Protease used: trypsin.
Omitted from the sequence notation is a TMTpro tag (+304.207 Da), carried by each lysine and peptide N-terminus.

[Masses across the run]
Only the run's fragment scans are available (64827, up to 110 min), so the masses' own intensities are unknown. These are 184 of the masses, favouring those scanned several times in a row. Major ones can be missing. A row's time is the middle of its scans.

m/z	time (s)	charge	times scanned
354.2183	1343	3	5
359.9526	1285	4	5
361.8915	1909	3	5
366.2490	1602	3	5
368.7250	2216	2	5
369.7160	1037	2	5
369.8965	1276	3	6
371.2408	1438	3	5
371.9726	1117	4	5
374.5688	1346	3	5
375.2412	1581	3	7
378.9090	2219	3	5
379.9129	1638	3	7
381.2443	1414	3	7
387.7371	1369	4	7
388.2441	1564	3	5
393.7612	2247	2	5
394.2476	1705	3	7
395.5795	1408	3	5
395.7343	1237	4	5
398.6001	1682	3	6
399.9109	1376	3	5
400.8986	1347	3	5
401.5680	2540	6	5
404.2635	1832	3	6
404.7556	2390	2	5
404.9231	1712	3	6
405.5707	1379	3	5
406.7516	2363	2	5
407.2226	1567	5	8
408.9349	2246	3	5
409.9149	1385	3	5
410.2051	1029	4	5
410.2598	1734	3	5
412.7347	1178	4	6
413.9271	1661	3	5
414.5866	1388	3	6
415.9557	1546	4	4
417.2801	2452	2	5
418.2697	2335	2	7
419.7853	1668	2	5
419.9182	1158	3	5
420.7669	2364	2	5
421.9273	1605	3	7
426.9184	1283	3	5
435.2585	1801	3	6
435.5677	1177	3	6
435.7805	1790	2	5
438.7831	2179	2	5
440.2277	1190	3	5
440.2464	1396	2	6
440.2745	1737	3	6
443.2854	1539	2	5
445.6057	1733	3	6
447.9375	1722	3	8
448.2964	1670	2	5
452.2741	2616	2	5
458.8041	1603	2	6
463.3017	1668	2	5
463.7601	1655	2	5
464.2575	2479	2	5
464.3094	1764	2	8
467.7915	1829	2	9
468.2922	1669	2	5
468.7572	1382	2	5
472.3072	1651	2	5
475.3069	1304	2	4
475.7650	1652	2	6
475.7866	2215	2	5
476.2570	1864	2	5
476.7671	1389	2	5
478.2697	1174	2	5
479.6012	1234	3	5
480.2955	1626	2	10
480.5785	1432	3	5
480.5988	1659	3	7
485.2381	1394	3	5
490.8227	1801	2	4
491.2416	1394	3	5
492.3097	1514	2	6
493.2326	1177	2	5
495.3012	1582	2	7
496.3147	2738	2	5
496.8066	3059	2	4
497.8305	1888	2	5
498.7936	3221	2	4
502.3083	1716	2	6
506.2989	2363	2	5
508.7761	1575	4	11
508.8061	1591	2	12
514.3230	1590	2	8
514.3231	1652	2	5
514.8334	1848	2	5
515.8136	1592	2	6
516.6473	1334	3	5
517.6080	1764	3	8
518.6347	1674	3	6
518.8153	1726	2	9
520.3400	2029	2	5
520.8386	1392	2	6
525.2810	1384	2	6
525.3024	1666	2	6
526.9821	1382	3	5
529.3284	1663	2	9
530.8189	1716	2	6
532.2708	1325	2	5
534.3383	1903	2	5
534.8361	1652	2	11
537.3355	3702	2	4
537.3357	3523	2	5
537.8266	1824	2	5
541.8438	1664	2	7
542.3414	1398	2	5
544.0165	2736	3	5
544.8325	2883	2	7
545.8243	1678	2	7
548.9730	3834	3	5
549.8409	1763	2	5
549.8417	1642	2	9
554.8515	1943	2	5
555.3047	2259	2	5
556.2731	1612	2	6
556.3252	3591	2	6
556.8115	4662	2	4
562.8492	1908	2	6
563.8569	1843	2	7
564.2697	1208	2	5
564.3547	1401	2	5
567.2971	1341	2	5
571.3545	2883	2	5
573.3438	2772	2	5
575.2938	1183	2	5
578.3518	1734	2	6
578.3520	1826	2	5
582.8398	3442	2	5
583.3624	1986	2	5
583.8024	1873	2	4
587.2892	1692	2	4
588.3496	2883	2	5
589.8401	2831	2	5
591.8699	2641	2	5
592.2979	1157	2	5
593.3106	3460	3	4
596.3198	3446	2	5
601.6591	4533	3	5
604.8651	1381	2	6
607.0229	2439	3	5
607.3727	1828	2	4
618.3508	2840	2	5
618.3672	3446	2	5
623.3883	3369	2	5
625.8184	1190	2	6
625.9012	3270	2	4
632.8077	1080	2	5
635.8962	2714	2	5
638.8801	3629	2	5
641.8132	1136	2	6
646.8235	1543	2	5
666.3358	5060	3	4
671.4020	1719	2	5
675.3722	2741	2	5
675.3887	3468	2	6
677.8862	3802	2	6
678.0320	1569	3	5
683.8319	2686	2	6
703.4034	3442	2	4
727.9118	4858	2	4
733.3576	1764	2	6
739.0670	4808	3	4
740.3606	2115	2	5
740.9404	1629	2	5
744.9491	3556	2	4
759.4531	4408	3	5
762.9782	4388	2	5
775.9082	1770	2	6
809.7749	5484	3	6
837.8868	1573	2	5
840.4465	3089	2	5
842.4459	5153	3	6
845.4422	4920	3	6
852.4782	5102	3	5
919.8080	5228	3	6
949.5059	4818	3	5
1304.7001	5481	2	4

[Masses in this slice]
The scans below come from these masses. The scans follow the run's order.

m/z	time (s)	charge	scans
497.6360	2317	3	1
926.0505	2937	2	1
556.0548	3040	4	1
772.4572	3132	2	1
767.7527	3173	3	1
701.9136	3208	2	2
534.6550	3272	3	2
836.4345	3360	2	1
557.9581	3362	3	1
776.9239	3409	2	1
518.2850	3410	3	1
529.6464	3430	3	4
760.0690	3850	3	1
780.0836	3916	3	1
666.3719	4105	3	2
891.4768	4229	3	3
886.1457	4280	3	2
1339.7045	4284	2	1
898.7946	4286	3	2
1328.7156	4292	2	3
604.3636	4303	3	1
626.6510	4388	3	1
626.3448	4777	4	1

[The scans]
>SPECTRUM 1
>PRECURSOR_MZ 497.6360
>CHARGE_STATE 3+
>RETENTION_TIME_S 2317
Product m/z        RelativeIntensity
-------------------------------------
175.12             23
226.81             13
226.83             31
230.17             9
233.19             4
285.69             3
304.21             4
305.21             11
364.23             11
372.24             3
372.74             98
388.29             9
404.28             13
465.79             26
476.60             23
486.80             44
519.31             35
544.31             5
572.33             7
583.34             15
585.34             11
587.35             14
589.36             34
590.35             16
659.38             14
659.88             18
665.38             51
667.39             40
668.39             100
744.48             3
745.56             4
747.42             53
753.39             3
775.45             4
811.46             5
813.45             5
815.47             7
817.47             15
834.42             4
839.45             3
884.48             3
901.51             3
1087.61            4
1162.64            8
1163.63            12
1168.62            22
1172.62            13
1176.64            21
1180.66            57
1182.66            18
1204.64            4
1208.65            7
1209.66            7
Leading candidate: VDIDHKR
Estimated confidence: strong, 95%
Peaks accounted for:
ion	m/z
y1	175.12
y2^2+	304.21
cleaved tag	305.21
y3-17^2+	364.23
y3^2+	372.74
b1	404.28
y5^2+	486.80
b2	519.31
y6^2+	544.31
y3	744.48
b4	747.42
b5	884.48
y6	1087.61

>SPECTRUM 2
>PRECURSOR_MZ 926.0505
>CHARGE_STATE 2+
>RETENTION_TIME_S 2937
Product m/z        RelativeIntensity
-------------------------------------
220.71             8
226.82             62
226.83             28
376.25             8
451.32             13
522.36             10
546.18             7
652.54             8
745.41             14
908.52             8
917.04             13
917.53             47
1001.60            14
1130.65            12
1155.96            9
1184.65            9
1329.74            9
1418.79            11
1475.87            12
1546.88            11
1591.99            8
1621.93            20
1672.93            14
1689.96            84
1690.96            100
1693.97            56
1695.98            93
Leading candidate: AIQIRDEAQAK
Estimated confidence: very strong, 99%
Peaks accounted for:
ion	m/z
b1	376.25
y1	451.32
y2	522.36
precursor-18^2+	917.04
precursor-17^2+	917.53
b6	1001.60
b7	1130.65
b8-17	1184.65
b9	1329.74
y10	1475.87

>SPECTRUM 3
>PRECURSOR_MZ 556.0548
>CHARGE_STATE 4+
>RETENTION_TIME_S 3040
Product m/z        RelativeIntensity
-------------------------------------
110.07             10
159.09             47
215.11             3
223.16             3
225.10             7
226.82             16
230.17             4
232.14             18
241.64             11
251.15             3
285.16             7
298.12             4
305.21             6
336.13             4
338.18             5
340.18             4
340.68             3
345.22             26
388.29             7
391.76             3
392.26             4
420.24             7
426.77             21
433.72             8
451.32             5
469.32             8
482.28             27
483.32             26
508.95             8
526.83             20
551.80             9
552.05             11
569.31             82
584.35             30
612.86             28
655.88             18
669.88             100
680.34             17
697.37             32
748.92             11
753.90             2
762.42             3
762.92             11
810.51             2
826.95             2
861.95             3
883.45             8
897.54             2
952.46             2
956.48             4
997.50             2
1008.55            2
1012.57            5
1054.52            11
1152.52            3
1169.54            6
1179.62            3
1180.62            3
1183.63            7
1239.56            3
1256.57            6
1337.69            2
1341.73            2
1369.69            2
Leading candidate: DKISN(deam)GNWQSHIGR
Estimated confidence: very strong, 99%
Peaks accounted for:
ion	m/z
imm H	110.07
imm W	159.09
y2-17	215.11
internal HI-28	223.16
internal SH	225.10
y2	232.14
y4^2+	241.64
internal HI	251.15
y5^2+	285.16
cleaved tag	305.21
internal SHI	338.18
y6-18^2+	340.18
y6-17^2+	340.68
y3	345.22
b1	420.24
b2^2+	426.77
y7-17^2+	433.72
y4	482.28
b3^2+	483.32
b4^2+	526.83
precursor-17^4+	551.80
precursor-17^4+ isotope	552.05
y5	569.31
b5^2+	584.35
b6^2+	612.86
b7^2+	669.88
y6-17	680.34
y6	697.37
b8^2+	762.92
b9^2+	826.95
b10-17^2+	861.95
y7	883.45
y8	997.50
y9	1054.52
y10-17	1152.52
y10	1169.54
y11-17	1239.56
y11	1256.57

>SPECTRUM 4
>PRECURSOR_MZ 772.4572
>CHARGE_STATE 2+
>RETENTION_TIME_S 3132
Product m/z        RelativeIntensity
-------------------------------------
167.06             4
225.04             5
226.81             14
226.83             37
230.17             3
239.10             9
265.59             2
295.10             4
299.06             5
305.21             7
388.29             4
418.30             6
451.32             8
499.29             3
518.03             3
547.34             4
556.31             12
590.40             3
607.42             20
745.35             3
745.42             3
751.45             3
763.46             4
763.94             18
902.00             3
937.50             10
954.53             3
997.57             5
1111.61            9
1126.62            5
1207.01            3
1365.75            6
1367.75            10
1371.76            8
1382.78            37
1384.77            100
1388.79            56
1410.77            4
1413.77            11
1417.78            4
Leading candidate: IEQFDRK
Estimated confidence: strong, 85%
Other possibilities: something unlisted, very weak, 15%
Peaks accounted for:
ion	m/z
cleaved tag	305.21
b1	418.30
y1	451.32
y5^2+	499.29
b2	547.34
y2-17	590.40
y2	607.42
precursor-18^2+	763.46
precursor-17^2+	763.94
b5	937.50
y5	997.57
y6	1126.62

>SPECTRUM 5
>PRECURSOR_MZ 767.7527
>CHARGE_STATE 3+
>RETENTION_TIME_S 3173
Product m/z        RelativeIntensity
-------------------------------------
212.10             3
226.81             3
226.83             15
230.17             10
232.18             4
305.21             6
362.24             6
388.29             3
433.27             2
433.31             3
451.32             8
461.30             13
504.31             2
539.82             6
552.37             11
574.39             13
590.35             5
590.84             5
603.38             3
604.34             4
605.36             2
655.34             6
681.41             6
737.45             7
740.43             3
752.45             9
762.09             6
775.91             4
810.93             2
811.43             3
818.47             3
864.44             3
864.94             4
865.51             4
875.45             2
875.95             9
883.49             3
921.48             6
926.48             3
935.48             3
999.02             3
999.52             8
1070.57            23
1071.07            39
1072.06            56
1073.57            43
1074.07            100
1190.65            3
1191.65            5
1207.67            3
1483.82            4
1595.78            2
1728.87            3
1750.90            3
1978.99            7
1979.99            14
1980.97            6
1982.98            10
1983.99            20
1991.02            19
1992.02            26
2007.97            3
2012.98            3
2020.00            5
Leading candidate: GVIYQGREPNMAETK
Estimated confidence: very strong, 99%
Peaks accounted for:
ion	m/z
cleaved tag	305.21
b1	362.24
a2	433.31
y1	451.32
b2	461.30
b7^2+	539.82
y2	552.37
b3	574.39
b8^2+	604.34
y3	681.41
b4	737.45
y4	752.45
b12^2+	810.93
b12^2+ isotope	811.43
y12^2+	864.44
y12^2+ isotope	864.94
b5	865.51
b13^2+	875.45
y5	883.49
b8-17	1190.65
b8-17 isotope	1191.65
b8	1207.67

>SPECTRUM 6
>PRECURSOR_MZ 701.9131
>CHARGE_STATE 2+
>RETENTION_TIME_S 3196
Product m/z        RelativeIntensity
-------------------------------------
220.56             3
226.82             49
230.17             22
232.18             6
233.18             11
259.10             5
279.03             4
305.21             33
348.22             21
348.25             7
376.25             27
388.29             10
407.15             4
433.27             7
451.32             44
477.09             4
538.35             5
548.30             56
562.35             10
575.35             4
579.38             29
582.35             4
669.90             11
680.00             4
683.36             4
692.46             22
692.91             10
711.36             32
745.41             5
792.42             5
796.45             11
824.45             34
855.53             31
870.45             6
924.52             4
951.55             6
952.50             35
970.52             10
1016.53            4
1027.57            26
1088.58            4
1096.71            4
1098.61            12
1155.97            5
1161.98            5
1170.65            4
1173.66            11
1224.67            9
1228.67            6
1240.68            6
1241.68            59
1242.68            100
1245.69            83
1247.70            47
Leading candidate: AGDYLQK
Estimated confidence: very strong, 99%
Peaks accounted for:
ion	m/z
cleaved tag	305.21
a1	348.25
b1	376.25
b2	433.27
y1	451.32
b3	548.30
y2-17	562.35
y2	579.38
a4	683.36
y3	692.46
precursor-18^2+	692.91
b4	711.36
a5	796.45
b5	824.45
y4	855.53
a6	924.52
b6	952.50
y6	1027.57

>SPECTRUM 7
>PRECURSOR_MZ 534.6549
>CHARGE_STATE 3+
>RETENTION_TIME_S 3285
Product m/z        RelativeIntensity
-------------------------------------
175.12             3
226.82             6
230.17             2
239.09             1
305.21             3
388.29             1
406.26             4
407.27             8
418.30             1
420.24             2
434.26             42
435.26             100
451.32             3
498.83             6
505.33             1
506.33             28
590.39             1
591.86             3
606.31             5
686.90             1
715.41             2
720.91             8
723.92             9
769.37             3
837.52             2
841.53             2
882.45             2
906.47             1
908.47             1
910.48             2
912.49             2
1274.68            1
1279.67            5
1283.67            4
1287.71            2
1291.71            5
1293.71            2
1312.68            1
Leading candidate: DADYLIKR
Estimated confidence: strong, 90%
Peaks accounted for:
ion	m/z
y1	175.12
cleaved tag	305.21
b1	420.24
y5^2+	498.83
y2-17	590.39
y7^2+	591.86
b3	606.31
b4	769.37
b5	882.45

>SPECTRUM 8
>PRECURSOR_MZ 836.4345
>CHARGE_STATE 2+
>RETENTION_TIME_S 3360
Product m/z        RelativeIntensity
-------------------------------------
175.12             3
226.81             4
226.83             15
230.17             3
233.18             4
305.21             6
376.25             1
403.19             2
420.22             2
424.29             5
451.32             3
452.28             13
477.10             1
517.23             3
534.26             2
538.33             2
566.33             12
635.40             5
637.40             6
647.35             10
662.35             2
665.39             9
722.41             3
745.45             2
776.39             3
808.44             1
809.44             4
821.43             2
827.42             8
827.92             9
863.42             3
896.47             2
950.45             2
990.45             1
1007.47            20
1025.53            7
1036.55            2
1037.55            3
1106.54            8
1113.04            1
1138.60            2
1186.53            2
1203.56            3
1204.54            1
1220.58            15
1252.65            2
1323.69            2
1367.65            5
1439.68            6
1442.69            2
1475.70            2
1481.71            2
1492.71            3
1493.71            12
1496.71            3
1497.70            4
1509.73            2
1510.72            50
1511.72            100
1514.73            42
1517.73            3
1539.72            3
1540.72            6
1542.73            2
Leading candidate: FNVGSSELNASSR
Estimated confidence: very strong, 99%
Peaks accounted for:
ion	m/z
y1	175.12
cleaved tag	305.21
y4-17	403.19
y4	420.22
a1	424.29
b1	452.28
y5-17	517.23
y5	534.26
a2	538.33
b2	566.33
a3	637.40
y6	647.35
b3	665.39
b4	722.41
y7	776.39
b5	809.44
precursor-18^2+	827.42
precursor-17^2+	827.92
y8	863.42
b6	896.47
y9	950.45
y10-17	990.45
y10	1007.47
b7	1025.53
y11	1106.54
b8	1138.60
y12-17	1203.56
y12	1220.58
b9	1252.65
b10	1323.69

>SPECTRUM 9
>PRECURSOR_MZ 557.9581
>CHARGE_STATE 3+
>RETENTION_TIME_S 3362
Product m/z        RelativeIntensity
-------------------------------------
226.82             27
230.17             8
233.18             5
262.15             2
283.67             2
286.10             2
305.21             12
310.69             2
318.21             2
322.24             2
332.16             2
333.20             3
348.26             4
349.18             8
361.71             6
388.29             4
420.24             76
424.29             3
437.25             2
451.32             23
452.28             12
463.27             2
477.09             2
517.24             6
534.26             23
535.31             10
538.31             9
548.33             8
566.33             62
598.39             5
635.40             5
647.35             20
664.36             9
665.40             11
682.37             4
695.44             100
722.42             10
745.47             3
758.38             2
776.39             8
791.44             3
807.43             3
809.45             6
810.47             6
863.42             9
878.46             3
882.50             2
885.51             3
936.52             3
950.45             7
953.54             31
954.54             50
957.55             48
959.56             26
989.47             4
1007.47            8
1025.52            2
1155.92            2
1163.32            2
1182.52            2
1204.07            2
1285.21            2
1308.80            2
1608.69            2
Same neutral mass as scan 8, in a different charge state and at about the same time. Recurring here: that scan's b5, b7, y5, y6, y7, y8, y9 and y10.
Leading candidate: FNVGSSELNASSR
Estimated confidence: very strong, 99%
Peaks accounted for:
ion	m/z
y2	262.15
cleaved tag	305.21
y3-17	332.16
y3	349.18
a1	424.29
b1	452.28
y5-17	517.24
y5	534.26
b2	566.33
y6	647.35
b3	665.40
b4	722.42
y7-18	758.38
y7	776.39
b5-18	791.44
b5	809.45
y8	863.42
b6-18	878.46
y9	950.45
y10-18	989.47
y10	1007.47
b7	1025.52

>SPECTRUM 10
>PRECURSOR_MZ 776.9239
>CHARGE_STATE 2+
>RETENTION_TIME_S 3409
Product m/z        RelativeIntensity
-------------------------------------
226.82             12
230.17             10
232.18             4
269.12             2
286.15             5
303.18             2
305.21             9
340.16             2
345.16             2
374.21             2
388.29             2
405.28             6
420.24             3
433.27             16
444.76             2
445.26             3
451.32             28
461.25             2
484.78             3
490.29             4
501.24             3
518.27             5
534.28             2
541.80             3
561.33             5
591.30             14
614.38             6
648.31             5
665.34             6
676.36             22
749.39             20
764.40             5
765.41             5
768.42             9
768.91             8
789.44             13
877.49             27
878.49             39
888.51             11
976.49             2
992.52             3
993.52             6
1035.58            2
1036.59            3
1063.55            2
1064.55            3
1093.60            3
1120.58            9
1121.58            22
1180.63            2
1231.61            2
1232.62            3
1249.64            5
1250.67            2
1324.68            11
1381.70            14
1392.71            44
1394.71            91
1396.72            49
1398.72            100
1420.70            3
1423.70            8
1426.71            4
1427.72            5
Leading candidate: QGADIVFGSAQR
Estimated confidence: very strong, 99%
Peaks accounted for:
ion	m/z
y2-17	286.15
y2	303.18
cleaved tag	305.21
y3	374.21
a1	405.28
b1	433.27
y4	461.25
b2	490.29
y5-17	501.24
y5	518.27
b3	561.33
y6-17	648.31
y6	665.34
b4	676.36
y7	764.40
b5	789.44
y8	877.49
b6	888.51
y9	992.52
b7	1035.58
y10	1063.55
y11	1120.58
b10	1250.67

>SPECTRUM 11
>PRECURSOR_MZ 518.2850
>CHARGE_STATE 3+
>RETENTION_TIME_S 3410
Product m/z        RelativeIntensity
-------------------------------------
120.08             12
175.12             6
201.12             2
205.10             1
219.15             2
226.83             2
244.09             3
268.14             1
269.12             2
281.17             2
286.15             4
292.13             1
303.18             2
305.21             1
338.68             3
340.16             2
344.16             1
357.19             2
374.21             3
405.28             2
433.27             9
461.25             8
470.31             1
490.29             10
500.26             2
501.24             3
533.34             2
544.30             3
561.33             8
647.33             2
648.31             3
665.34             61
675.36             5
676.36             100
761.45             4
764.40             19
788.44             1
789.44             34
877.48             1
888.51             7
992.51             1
Same neutral mass as scan 10, at another charge and at about the same time. Shared peaks include that scan's b6, y2, y3, y4, y6, y7, y8 and y9.
Leading candidate: QGADIVFGSAQR
Estimated confidence: very strong, 99%
Peaks accounted for:
ion	m/z
imm F	120.08
y1	175.12
internal FG	205.10
internal GAD	244.09
y2-17	286.15
internal FGS	292.13
y2	303.18
cleaved tag	305.21
internal GSAQ	344.16
y3-17	357.19
y3	374.21
b1	433.27
y4	461.25
b2	490.29
y5-18	500.26
y5-17	501.24
a3	533.34
b3-17	544.30
b3	561.33
y6-18	647.33
y6-17	648.31
y6	665.34
b4	676.36
a5	761.45
y7	764.40
b5	789.44
y8	877.48
b6	888.51
y9	992.51

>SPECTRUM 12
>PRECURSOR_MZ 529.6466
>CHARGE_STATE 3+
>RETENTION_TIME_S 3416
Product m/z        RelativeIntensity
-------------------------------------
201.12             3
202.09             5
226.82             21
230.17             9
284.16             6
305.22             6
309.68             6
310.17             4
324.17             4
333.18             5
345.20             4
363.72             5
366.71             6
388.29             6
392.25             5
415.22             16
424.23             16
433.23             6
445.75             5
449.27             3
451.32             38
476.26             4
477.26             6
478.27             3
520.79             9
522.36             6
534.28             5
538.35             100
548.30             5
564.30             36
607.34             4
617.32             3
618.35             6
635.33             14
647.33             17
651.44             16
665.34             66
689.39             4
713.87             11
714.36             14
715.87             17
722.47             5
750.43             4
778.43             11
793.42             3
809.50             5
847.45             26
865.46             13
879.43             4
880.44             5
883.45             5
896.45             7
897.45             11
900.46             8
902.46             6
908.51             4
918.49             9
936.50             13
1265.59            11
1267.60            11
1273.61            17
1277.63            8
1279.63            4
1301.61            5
Leading candidate: SGDTLSAISK
Estimated confidence: very strong, 99%
Peaks accounted for:
ion	m/z
internal LS	201.12
cleaved tag	305.22
b1	392.25
b2	449.27
y1	451.32
y2	538.35
b3	564.30
b4-18	647.33
y3	651.44
b4	665.34
y4	722.47
a5	750.43
b5	778.43
y5	809.50
b6-18	847.45
b6	865.46
a7	908.51
b7-18	918.49
b7	936.50

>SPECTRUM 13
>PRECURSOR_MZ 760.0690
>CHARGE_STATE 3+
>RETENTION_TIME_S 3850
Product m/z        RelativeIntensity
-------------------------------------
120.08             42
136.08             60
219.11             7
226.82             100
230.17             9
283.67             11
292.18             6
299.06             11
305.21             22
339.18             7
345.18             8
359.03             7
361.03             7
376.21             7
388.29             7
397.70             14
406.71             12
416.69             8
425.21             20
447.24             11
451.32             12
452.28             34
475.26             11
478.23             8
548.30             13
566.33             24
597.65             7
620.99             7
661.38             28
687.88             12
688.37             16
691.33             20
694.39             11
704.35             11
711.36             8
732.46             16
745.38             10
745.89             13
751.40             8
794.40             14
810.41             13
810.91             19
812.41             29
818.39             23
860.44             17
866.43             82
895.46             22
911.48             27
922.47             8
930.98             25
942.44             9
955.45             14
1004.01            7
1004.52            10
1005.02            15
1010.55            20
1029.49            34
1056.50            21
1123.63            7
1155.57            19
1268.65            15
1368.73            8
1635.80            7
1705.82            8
Leading candidate: QDYTVVIVTHNMQQAAR
Estimated confidence: very strong, 99%
Peaks accounted for:
ion	m/z
imm Y	136.08
cleaved tag	305.21
y8^2+	478.23
b2	548.30
y6	704.35
b3	711.36
b4-18	794.40
b4	812.41
y7	818.39
b5	911.48
y8	955.45
b6	1010.55
y9	1056.50
b7	1123.63
y10	1155.57
y11	1268.65
Further peaks fit a co-eluting peptide: FNQGDYFAAVEDKNHSENVSR/4 at m/z 759.63, with y4 475.26, b2 566.33, y6 691.33, b3 694.39, b5 866.43, y8 942.44, b6 1029.49

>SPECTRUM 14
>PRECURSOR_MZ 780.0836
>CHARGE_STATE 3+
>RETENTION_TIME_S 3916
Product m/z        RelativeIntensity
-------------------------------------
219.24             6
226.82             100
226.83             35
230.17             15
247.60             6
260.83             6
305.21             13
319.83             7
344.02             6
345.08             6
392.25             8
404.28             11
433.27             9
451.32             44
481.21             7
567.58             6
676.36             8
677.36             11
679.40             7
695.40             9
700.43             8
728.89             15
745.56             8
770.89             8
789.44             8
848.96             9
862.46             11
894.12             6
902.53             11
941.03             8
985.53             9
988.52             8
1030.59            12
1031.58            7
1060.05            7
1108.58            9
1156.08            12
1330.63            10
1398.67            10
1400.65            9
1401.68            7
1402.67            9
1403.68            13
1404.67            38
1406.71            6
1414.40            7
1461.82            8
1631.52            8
Leading candidate: QNELLQHWGEQGYK
Estimated confidence: very strong, 98%
Peaks accounted for:
ion	m/z
cleaved tag	305.21
b1	433.27
y1	451.32
b3	676.36
b8^2+	677.36
b4	789.44
b5	902.53
y6	985.53
b6	1030.59

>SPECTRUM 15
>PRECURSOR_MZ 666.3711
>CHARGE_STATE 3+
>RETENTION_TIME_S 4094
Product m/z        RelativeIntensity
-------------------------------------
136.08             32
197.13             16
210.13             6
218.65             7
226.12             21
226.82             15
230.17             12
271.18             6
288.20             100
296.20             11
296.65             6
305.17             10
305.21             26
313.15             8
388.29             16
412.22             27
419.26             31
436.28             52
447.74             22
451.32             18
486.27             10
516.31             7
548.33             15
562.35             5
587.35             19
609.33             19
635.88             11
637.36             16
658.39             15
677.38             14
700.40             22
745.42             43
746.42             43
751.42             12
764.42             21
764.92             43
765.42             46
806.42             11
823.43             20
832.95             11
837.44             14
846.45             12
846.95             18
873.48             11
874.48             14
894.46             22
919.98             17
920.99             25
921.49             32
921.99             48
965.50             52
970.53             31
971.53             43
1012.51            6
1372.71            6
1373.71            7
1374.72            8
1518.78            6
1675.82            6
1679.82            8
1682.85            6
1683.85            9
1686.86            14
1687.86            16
Leading candidate: YFREEFEAGIK
Estimated confidence: weak, 60%
Other possibilities: something unlisted, weak, 40%
Peaks accounted for:
ion	m/z
imm Y	136.08
cleaved tag	305.21
y1	451.32
a2	587.35
y10^2+	765.42
b5-17	1012.51

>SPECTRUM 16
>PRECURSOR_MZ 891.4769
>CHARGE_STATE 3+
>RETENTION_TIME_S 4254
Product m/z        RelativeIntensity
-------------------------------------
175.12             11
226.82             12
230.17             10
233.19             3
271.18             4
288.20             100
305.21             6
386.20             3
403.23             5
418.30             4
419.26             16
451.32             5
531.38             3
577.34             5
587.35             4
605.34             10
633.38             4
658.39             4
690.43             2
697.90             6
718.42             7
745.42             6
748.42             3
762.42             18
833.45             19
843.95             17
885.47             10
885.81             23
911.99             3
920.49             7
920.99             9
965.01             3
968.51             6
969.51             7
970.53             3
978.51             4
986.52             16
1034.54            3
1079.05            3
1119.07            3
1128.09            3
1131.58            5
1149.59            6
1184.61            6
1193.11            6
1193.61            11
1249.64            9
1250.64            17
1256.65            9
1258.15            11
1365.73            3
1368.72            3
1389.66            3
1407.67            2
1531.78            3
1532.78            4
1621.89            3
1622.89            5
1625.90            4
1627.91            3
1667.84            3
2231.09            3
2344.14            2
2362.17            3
Leading candidate: NWIDKEEYP(ox)QSAAIDLR
Estimated confidence: moderate, 75%
Other possibilities: something unlisted, very weak, 25%
Peaks accounted for:
ion	m/z
y1	175.12
y2-17	271.18
y2	288.20
cleaved tag	305.21
y3-17	386.20
y3	403.23
b1	419.26
a2	577.34
y5	587.35
b2	605.34
b5^2+	633.38
y6	658.39
a3	690.43
b6^2+	697.90
b3	718.42
y7	745.42
b7^2+	762.42
b4	833.45
b8^2+	843.95
precursor-18^3+	885.47
precursor-17^3+	885.81
y13^2+	920.49
y13^2+ isotope	920.99
y9-18	968.51
y9-18 isotope	969.51
y9	986.52
y15^2+	1034.54
b13^2+	1079.05
y16-17^2+	1119.07
y10-18	1131.58
y10	1149.59
b15^2+	1193.11
b15^2+ isotope	1193.61
y12-18	1389.66
y12	1407.67

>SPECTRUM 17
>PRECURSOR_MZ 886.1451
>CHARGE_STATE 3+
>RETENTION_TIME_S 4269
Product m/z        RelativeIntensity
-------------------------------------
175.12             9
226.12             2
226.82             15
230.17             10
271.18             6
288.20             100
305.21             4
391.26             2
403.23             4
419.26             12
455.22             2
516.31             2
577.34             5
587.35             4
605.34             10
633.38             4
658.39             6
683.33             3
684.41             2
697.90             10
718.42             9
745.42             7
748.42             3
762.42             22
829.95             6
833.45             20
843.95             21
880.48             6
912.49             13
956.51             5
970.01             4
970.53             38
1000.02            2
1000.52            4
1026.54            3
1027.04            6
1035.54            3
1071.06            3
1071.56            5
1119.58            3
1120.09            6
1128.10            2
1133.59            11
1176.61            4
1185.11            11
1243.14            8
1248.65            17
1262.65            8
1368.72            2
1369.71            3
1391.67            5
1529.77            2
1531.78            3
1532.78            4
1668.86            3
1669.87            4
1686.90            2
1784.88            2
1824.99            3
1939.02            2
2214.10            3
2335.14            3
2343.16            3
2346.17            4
Leading candidate: NWIDKEEYPQSAAIDLR
Estimated confidence: very strong, 99%
Peaks accounted for:
ion	m/z
y1	175.12
internal PQ	226.12
y2-17	271.18
y2	288.20
cleaved tag	305.21
a1	391.26
y3	403.23
b1	419.26
internal PQSAA	455.22
y4	516.31
a2	577.34
y5	587.35
b2	605.34
b5^2+	633.38
y6	658.39
b6^2+	697.90
b3	718.42
y7	745.42
b7^2+	762.42
b4	833.45
b8^2+	843.95
precursor-17^3+	880.48
y13^2+	912.49
b10^2+	956.51
y14^2+	970.01
y9	970.53
b11^2+	1000.02
b11^2+ isotope	1000.52
y15^2+	1026.54
y15^2+ isotope	1027.04
b12^2+	1035.54
b13^2+	1071.06
b13^2+ isotope	1071.56
y16^2+	1119.58
y16^2+ isotope	1120.09
y10	1133.59
b15-17^2+	1176.61
b15^2+	1185.11
y11	1262.65
y12	1391.67
b8-17	1669.87
b8	1686.90
y14	1939.02

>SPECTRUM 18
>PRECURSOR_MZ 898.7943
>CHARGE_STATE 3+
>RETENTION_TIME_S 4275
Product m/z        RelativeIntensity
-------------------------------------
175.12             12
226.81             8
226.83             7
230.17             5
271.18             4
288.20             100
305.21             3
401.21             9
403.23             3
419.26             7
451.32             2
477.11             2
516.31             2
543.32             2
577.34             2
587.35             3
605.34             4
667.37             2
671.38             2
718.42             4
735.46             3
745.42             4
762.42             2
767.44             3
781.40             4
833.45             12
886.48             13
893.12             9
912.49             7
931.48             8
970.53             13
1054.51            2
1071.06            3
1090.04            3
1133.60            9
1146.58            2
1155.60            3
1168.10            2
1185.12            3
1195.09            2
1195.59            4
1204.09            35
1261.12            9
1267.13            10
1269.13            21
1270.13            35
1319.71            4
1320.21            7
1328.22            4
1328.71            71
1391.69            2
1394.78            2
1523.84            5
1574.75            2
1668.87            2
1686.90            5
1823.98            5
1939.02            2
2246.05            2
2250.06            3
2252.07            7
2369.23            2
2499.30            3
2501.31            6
Compared with scan 17, the neutral mass is about 37.95 Da heavier. The peaks in common include scan 17's y3, y4, y5, y7, y9, y10, y12 and y13^2+. Moved by the same mass, divided by the ion's charge: that scan's b7^2+ to 781.40, b12^2+ to 1054.51, b13^2+ to 1090.04, b15^2+ to 1204.09.
Leading candidate: NWIDKEEYPQSAAIDLR, carrying a calcium ion in place of two protons (+37.947 Da) at an undetermined site
Estimated confidence: strong, 90%
Peaks accounted for:
ion	m/z
y1	175.12
y2-17	271.18
y2	288.20
cleaved tag	305.21
y3	403.23
b1	419.26
y4	516.31
a2	577.34
y5	587.35
b2	605.34
b3	718.42
y7	745.42
b7^2+	781.40
precursor-17^3+	893.12
y13^2+	912.49
y9	970.53
b12^2+	1054.51
b13^2+	1090.04
y10	1133.60
b14^2+	1146.58
b15-18^2+	1195.09
b15-17^2+	1195.59
b15^2+	1204.09
y12	1391.69
y13	1823.98

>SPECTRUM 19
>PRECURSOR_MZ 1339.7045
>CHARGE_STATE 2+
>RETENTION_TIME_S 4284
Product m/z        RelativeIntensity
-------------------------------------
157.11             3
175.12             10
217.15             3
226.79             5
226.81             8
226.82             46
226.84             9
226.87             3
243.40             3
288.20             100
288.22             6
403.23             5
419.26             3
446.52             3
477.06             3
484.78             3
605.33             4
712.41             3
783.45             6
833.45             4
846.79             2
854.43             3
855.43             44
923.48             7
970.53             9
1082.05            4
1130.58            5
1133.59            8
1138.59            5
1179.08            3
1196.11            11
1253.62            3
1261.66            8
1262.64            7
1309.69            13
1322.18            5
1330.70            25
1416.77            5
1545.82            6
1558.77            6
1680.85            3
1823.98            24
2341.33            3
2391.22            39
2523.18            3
Relative to scan 17, this peptide measures about 21.98 Da heavier. Recurring here: scan 17's b1, b2, y1, y2, y3, y9, y10 and y11. Shifted by that mass, divided by the ion's charge: scan 17's b4 to 855.43, b13^2+ to 1082.05, b15^2+ to 1196.11, y16^2+ to 1130.58.
Leading candidate: NWIDKEEYPQSAAIDLR plus a sodium ion in place of a proton (+21.982 Da), site not determined
Estimated confidence: strong, 90%
Peaks accounted for:
ion	m/z
y1-18	157.11
y1	175.12
y2	288.20
y3	403.23
b1	419.26
b2	605.33
b4	855.43
y9	970.53
b13^2+	1082.05
y16^2+	1130.58
y10	1133.59
b14^2+	1138.59
b15^2+	1196.11
y11	1262.64
precursor-18^2+	1330.70
b6	1416.77
b7	1545.82
y13	1823.98
b15	2391.22

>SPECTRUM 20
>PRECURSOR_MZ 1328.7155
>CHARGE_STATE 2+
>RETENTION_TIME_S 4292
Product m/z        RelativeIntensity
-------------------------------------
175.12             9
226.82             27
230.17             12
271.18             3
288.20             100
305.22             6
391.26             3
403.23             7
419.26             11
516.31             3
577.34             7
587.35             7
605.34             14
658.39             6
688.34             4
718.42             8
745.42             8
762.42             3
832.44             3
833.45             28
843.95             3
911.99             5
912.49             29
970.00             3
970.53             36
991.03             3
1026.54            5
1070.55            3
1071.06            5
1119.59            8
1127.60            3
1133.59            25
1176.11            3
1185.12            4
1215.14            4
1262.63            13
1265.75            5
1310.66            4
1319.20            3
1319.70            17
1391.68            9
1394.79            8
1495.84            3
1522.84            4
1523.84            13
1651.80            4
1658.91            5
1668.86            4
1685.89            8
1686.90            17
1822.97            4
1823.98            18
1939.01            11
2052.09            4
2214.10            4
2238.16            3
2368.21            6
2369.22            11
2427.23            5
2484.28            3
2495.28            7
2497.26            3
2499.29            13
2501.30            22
Same neutral mass as scan 17, in a different charge state and at about the same time. Recurring here: scan 17's y10, y11, y12, y13^2+, y14, y14^2+, y15^2+ and y16^2+.
Leading candidate: NWIDKEEYPQSAAIDLR
Estimated confidence: very strong, 99%
Peaks accounted for:
ion	m/z
y1	175.12
y2-17	271.18
y2	288.20
cleaved tag	305.22
a1	391.26
y3	403.23
b1	419.26
y4	516.31
a2	577.34
y5	587.35
b2	605.34
y6	658.39
b3	718.42
y7	745.42
b4	833.45
b8^2+	843.95
y13^2+	912.49
y14^2+	970.00
y9	970.53
b11-18^2+	991.03
y15^2+	1026.54
b13^2+	1071.06
y16^2+	1119.59
b14^2+	1127.60
y10	1133.59
b15-18^2+	1176.11
b15^2+	1185.12
y11	1262.63
b5	1265.75
precursor-18^2+	1319.70
y12	1391.68
b6	1394.79
a7	1495.84
b7	1523.84
a8	1658.91
b8	1686.90
y13	1823.98
y14	1939.01
y15	2052.09
y16	2238.16
b15	2369.22

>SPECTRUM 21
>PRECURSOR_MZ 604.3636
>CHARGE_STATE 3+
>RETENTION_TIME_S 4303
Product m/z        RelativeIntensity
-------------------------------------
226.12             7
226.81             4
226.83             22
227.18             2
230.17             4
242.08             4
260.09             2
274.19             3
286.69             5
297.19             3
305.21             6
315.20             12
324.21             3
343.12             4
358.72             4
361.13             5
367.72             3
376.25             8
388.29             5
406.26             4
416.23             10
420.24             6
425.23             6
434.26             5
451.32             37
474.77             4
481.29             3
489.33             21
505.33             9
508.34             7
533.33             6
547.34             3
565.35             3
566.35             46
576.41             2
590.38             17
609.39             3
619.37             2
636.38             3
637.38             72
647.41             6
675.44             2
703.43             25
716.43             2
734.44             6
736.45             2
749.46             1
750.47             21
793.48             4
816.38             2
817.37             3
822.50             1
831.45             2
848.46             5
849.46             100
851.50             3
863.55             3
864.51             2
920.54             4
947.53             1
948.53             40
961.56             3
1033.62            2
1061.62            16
Leading candidate: ALTGSDVLIADK
Estimated confidence: very strong, 99%
Peaks accounted for:
ion	m/z
internal LI	227.18
internal GSD-18	242.08
internal GSD	260.09
cleaved tag	305.21
internal TGSD	361.13
b1	376.25
y1	451.32
b2	489.33
y2	566.35
b3	590.38
y3-18	619.37
y3	637.38
b4	647.41
b5-18	716.43
b5	734.44
y4	750.47
b6-18	831.45
b6	849.46
y5	863.55
a7	920.54
b7	948.53
a8	1033.62
b8	1061.62
Further peaks fit a co-eluting peptide: EVAVFPAGVADK/3 at m/z 604.36, with b2 533.33, b4 703.43, y4 736.45, y5 793.48, y6 864.51, y7 961.56

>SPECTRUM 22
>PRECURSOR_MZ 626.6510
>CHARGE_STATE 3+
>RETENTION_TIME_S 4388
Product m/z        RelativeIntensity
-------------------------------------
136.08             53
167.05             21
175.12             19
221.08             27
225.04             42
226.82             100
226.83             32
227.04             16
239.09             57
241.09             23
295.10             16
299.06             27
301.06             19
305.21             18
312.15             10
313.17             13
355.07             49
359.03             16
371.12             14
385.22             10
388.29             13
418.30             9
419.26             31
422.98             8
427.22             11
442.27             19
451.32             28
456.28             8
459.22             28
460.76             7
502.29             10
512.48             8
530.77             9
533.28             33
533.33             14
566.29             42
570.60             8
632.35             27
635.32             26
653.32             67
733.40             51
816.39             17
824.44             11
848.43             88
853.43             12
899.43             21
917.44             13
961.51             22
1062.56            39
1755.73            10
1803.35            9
Leading candidate: GGM(ox)SYTIDTVMNLR
Estimated confidence: very strong, 99%
Peaks accounted for:
ion	m/z
imm Y	136.08
y1	175.12
cleaved tag	305.21
y3-17	385.22
b2	419.26
b3-64	502.29
y4	533.28
b3	566.29
y5	632.35
b4-18	635.32
b4	653.32
y6	733.40
b5	816.39
y7	848.43
b6-18	899.43
b6	917.44
y8	961.51
y9	1062.56

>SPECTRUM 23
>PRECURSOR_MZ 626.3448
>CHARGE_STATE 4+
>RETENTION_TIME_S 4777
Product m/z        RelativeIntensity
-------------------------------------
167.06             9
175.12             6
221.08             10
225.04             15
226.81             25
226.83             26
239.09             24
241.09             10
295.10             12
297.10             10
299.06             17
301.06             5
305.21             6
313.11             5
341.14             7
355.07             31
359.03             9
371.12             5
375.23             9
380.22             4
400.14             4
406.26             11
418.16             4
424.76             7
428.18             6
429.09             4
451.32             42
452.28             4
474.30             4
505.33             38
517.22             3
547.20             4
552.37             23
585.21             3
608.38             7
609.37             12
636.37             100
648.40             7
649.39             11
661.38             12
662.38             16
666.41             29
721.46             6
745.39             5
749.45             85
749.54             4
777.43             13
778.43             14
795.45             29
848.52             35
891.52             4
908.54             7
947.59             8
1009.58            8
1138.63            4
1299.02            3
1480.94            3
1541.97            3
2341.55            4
Leading candidate: TVMIVVSDSQETIENTK
Estimated confidence: very strong, 99%
Peaks accounted for:
ion	m/z
cleaved tag	305.21
b1	406.26
internal SDSQ	418.16
y1	451.32
b2	505.33
y2	552.37
a3	608.38
b3	636.37
y3-18	648.40
y3-17	649.39
y3	666.41
a4	721.46
b4	749.45
y4-18	777.43
y4-17	778.43
y4	795.45
b5	848.52
y5-17	891.52
y5	908.54
b6	947.59
y6	1009.58
y7	1138.63

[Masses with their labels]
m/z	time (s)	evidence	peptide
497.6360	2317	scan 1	VDIDHKR
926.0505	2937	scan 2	AIQIRDEAQAK
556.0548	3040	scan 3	DKISN(deam)GNWQSHIGR
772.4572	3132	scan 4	IEQFDRK
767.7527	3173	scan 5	GVIYQGREPNMAETK
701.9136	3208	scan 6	AGDYLQK
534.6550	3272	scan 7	DADYLIKR
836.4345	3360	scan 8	FNVGSSELNASSR
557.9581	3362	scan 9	FNVGSSELNASSR
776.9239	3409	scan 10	QGADIVFGSAQR
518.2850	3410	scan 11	QGADIVFGSAQR
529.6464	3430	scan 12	SGDTLSAISK
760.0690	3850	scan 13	QDYTVVIVTHNMQQAAR
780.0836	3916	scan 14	QNELLQHWGEQGYK
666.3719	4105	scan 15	YFREEFEAGIK (uncertain)
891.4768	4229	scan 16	NWIDKEEYP(ox)QSAAIDLR (uncertain)
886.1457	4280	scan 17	NWIDKEEYPQSAAIDLR
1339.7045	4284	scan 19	NWIDKEEYPQSAAIDLR plus a sodium ion in place of a proton (+21.982 Da), site not determined
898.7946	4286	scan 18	NWIDKEEYPQSAAIDLR, carrying a calcium ion in place of two protons (+37.947 Da) at an undetermined site
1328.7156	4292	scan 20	NWIDKEEYPQSAAIDLR
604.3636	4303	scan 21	ALTGSDVLIADK
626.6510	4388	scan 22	GGM(ox)SYTIDTVMNLR
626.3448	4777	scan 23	TVMIVVSDSQETIENTK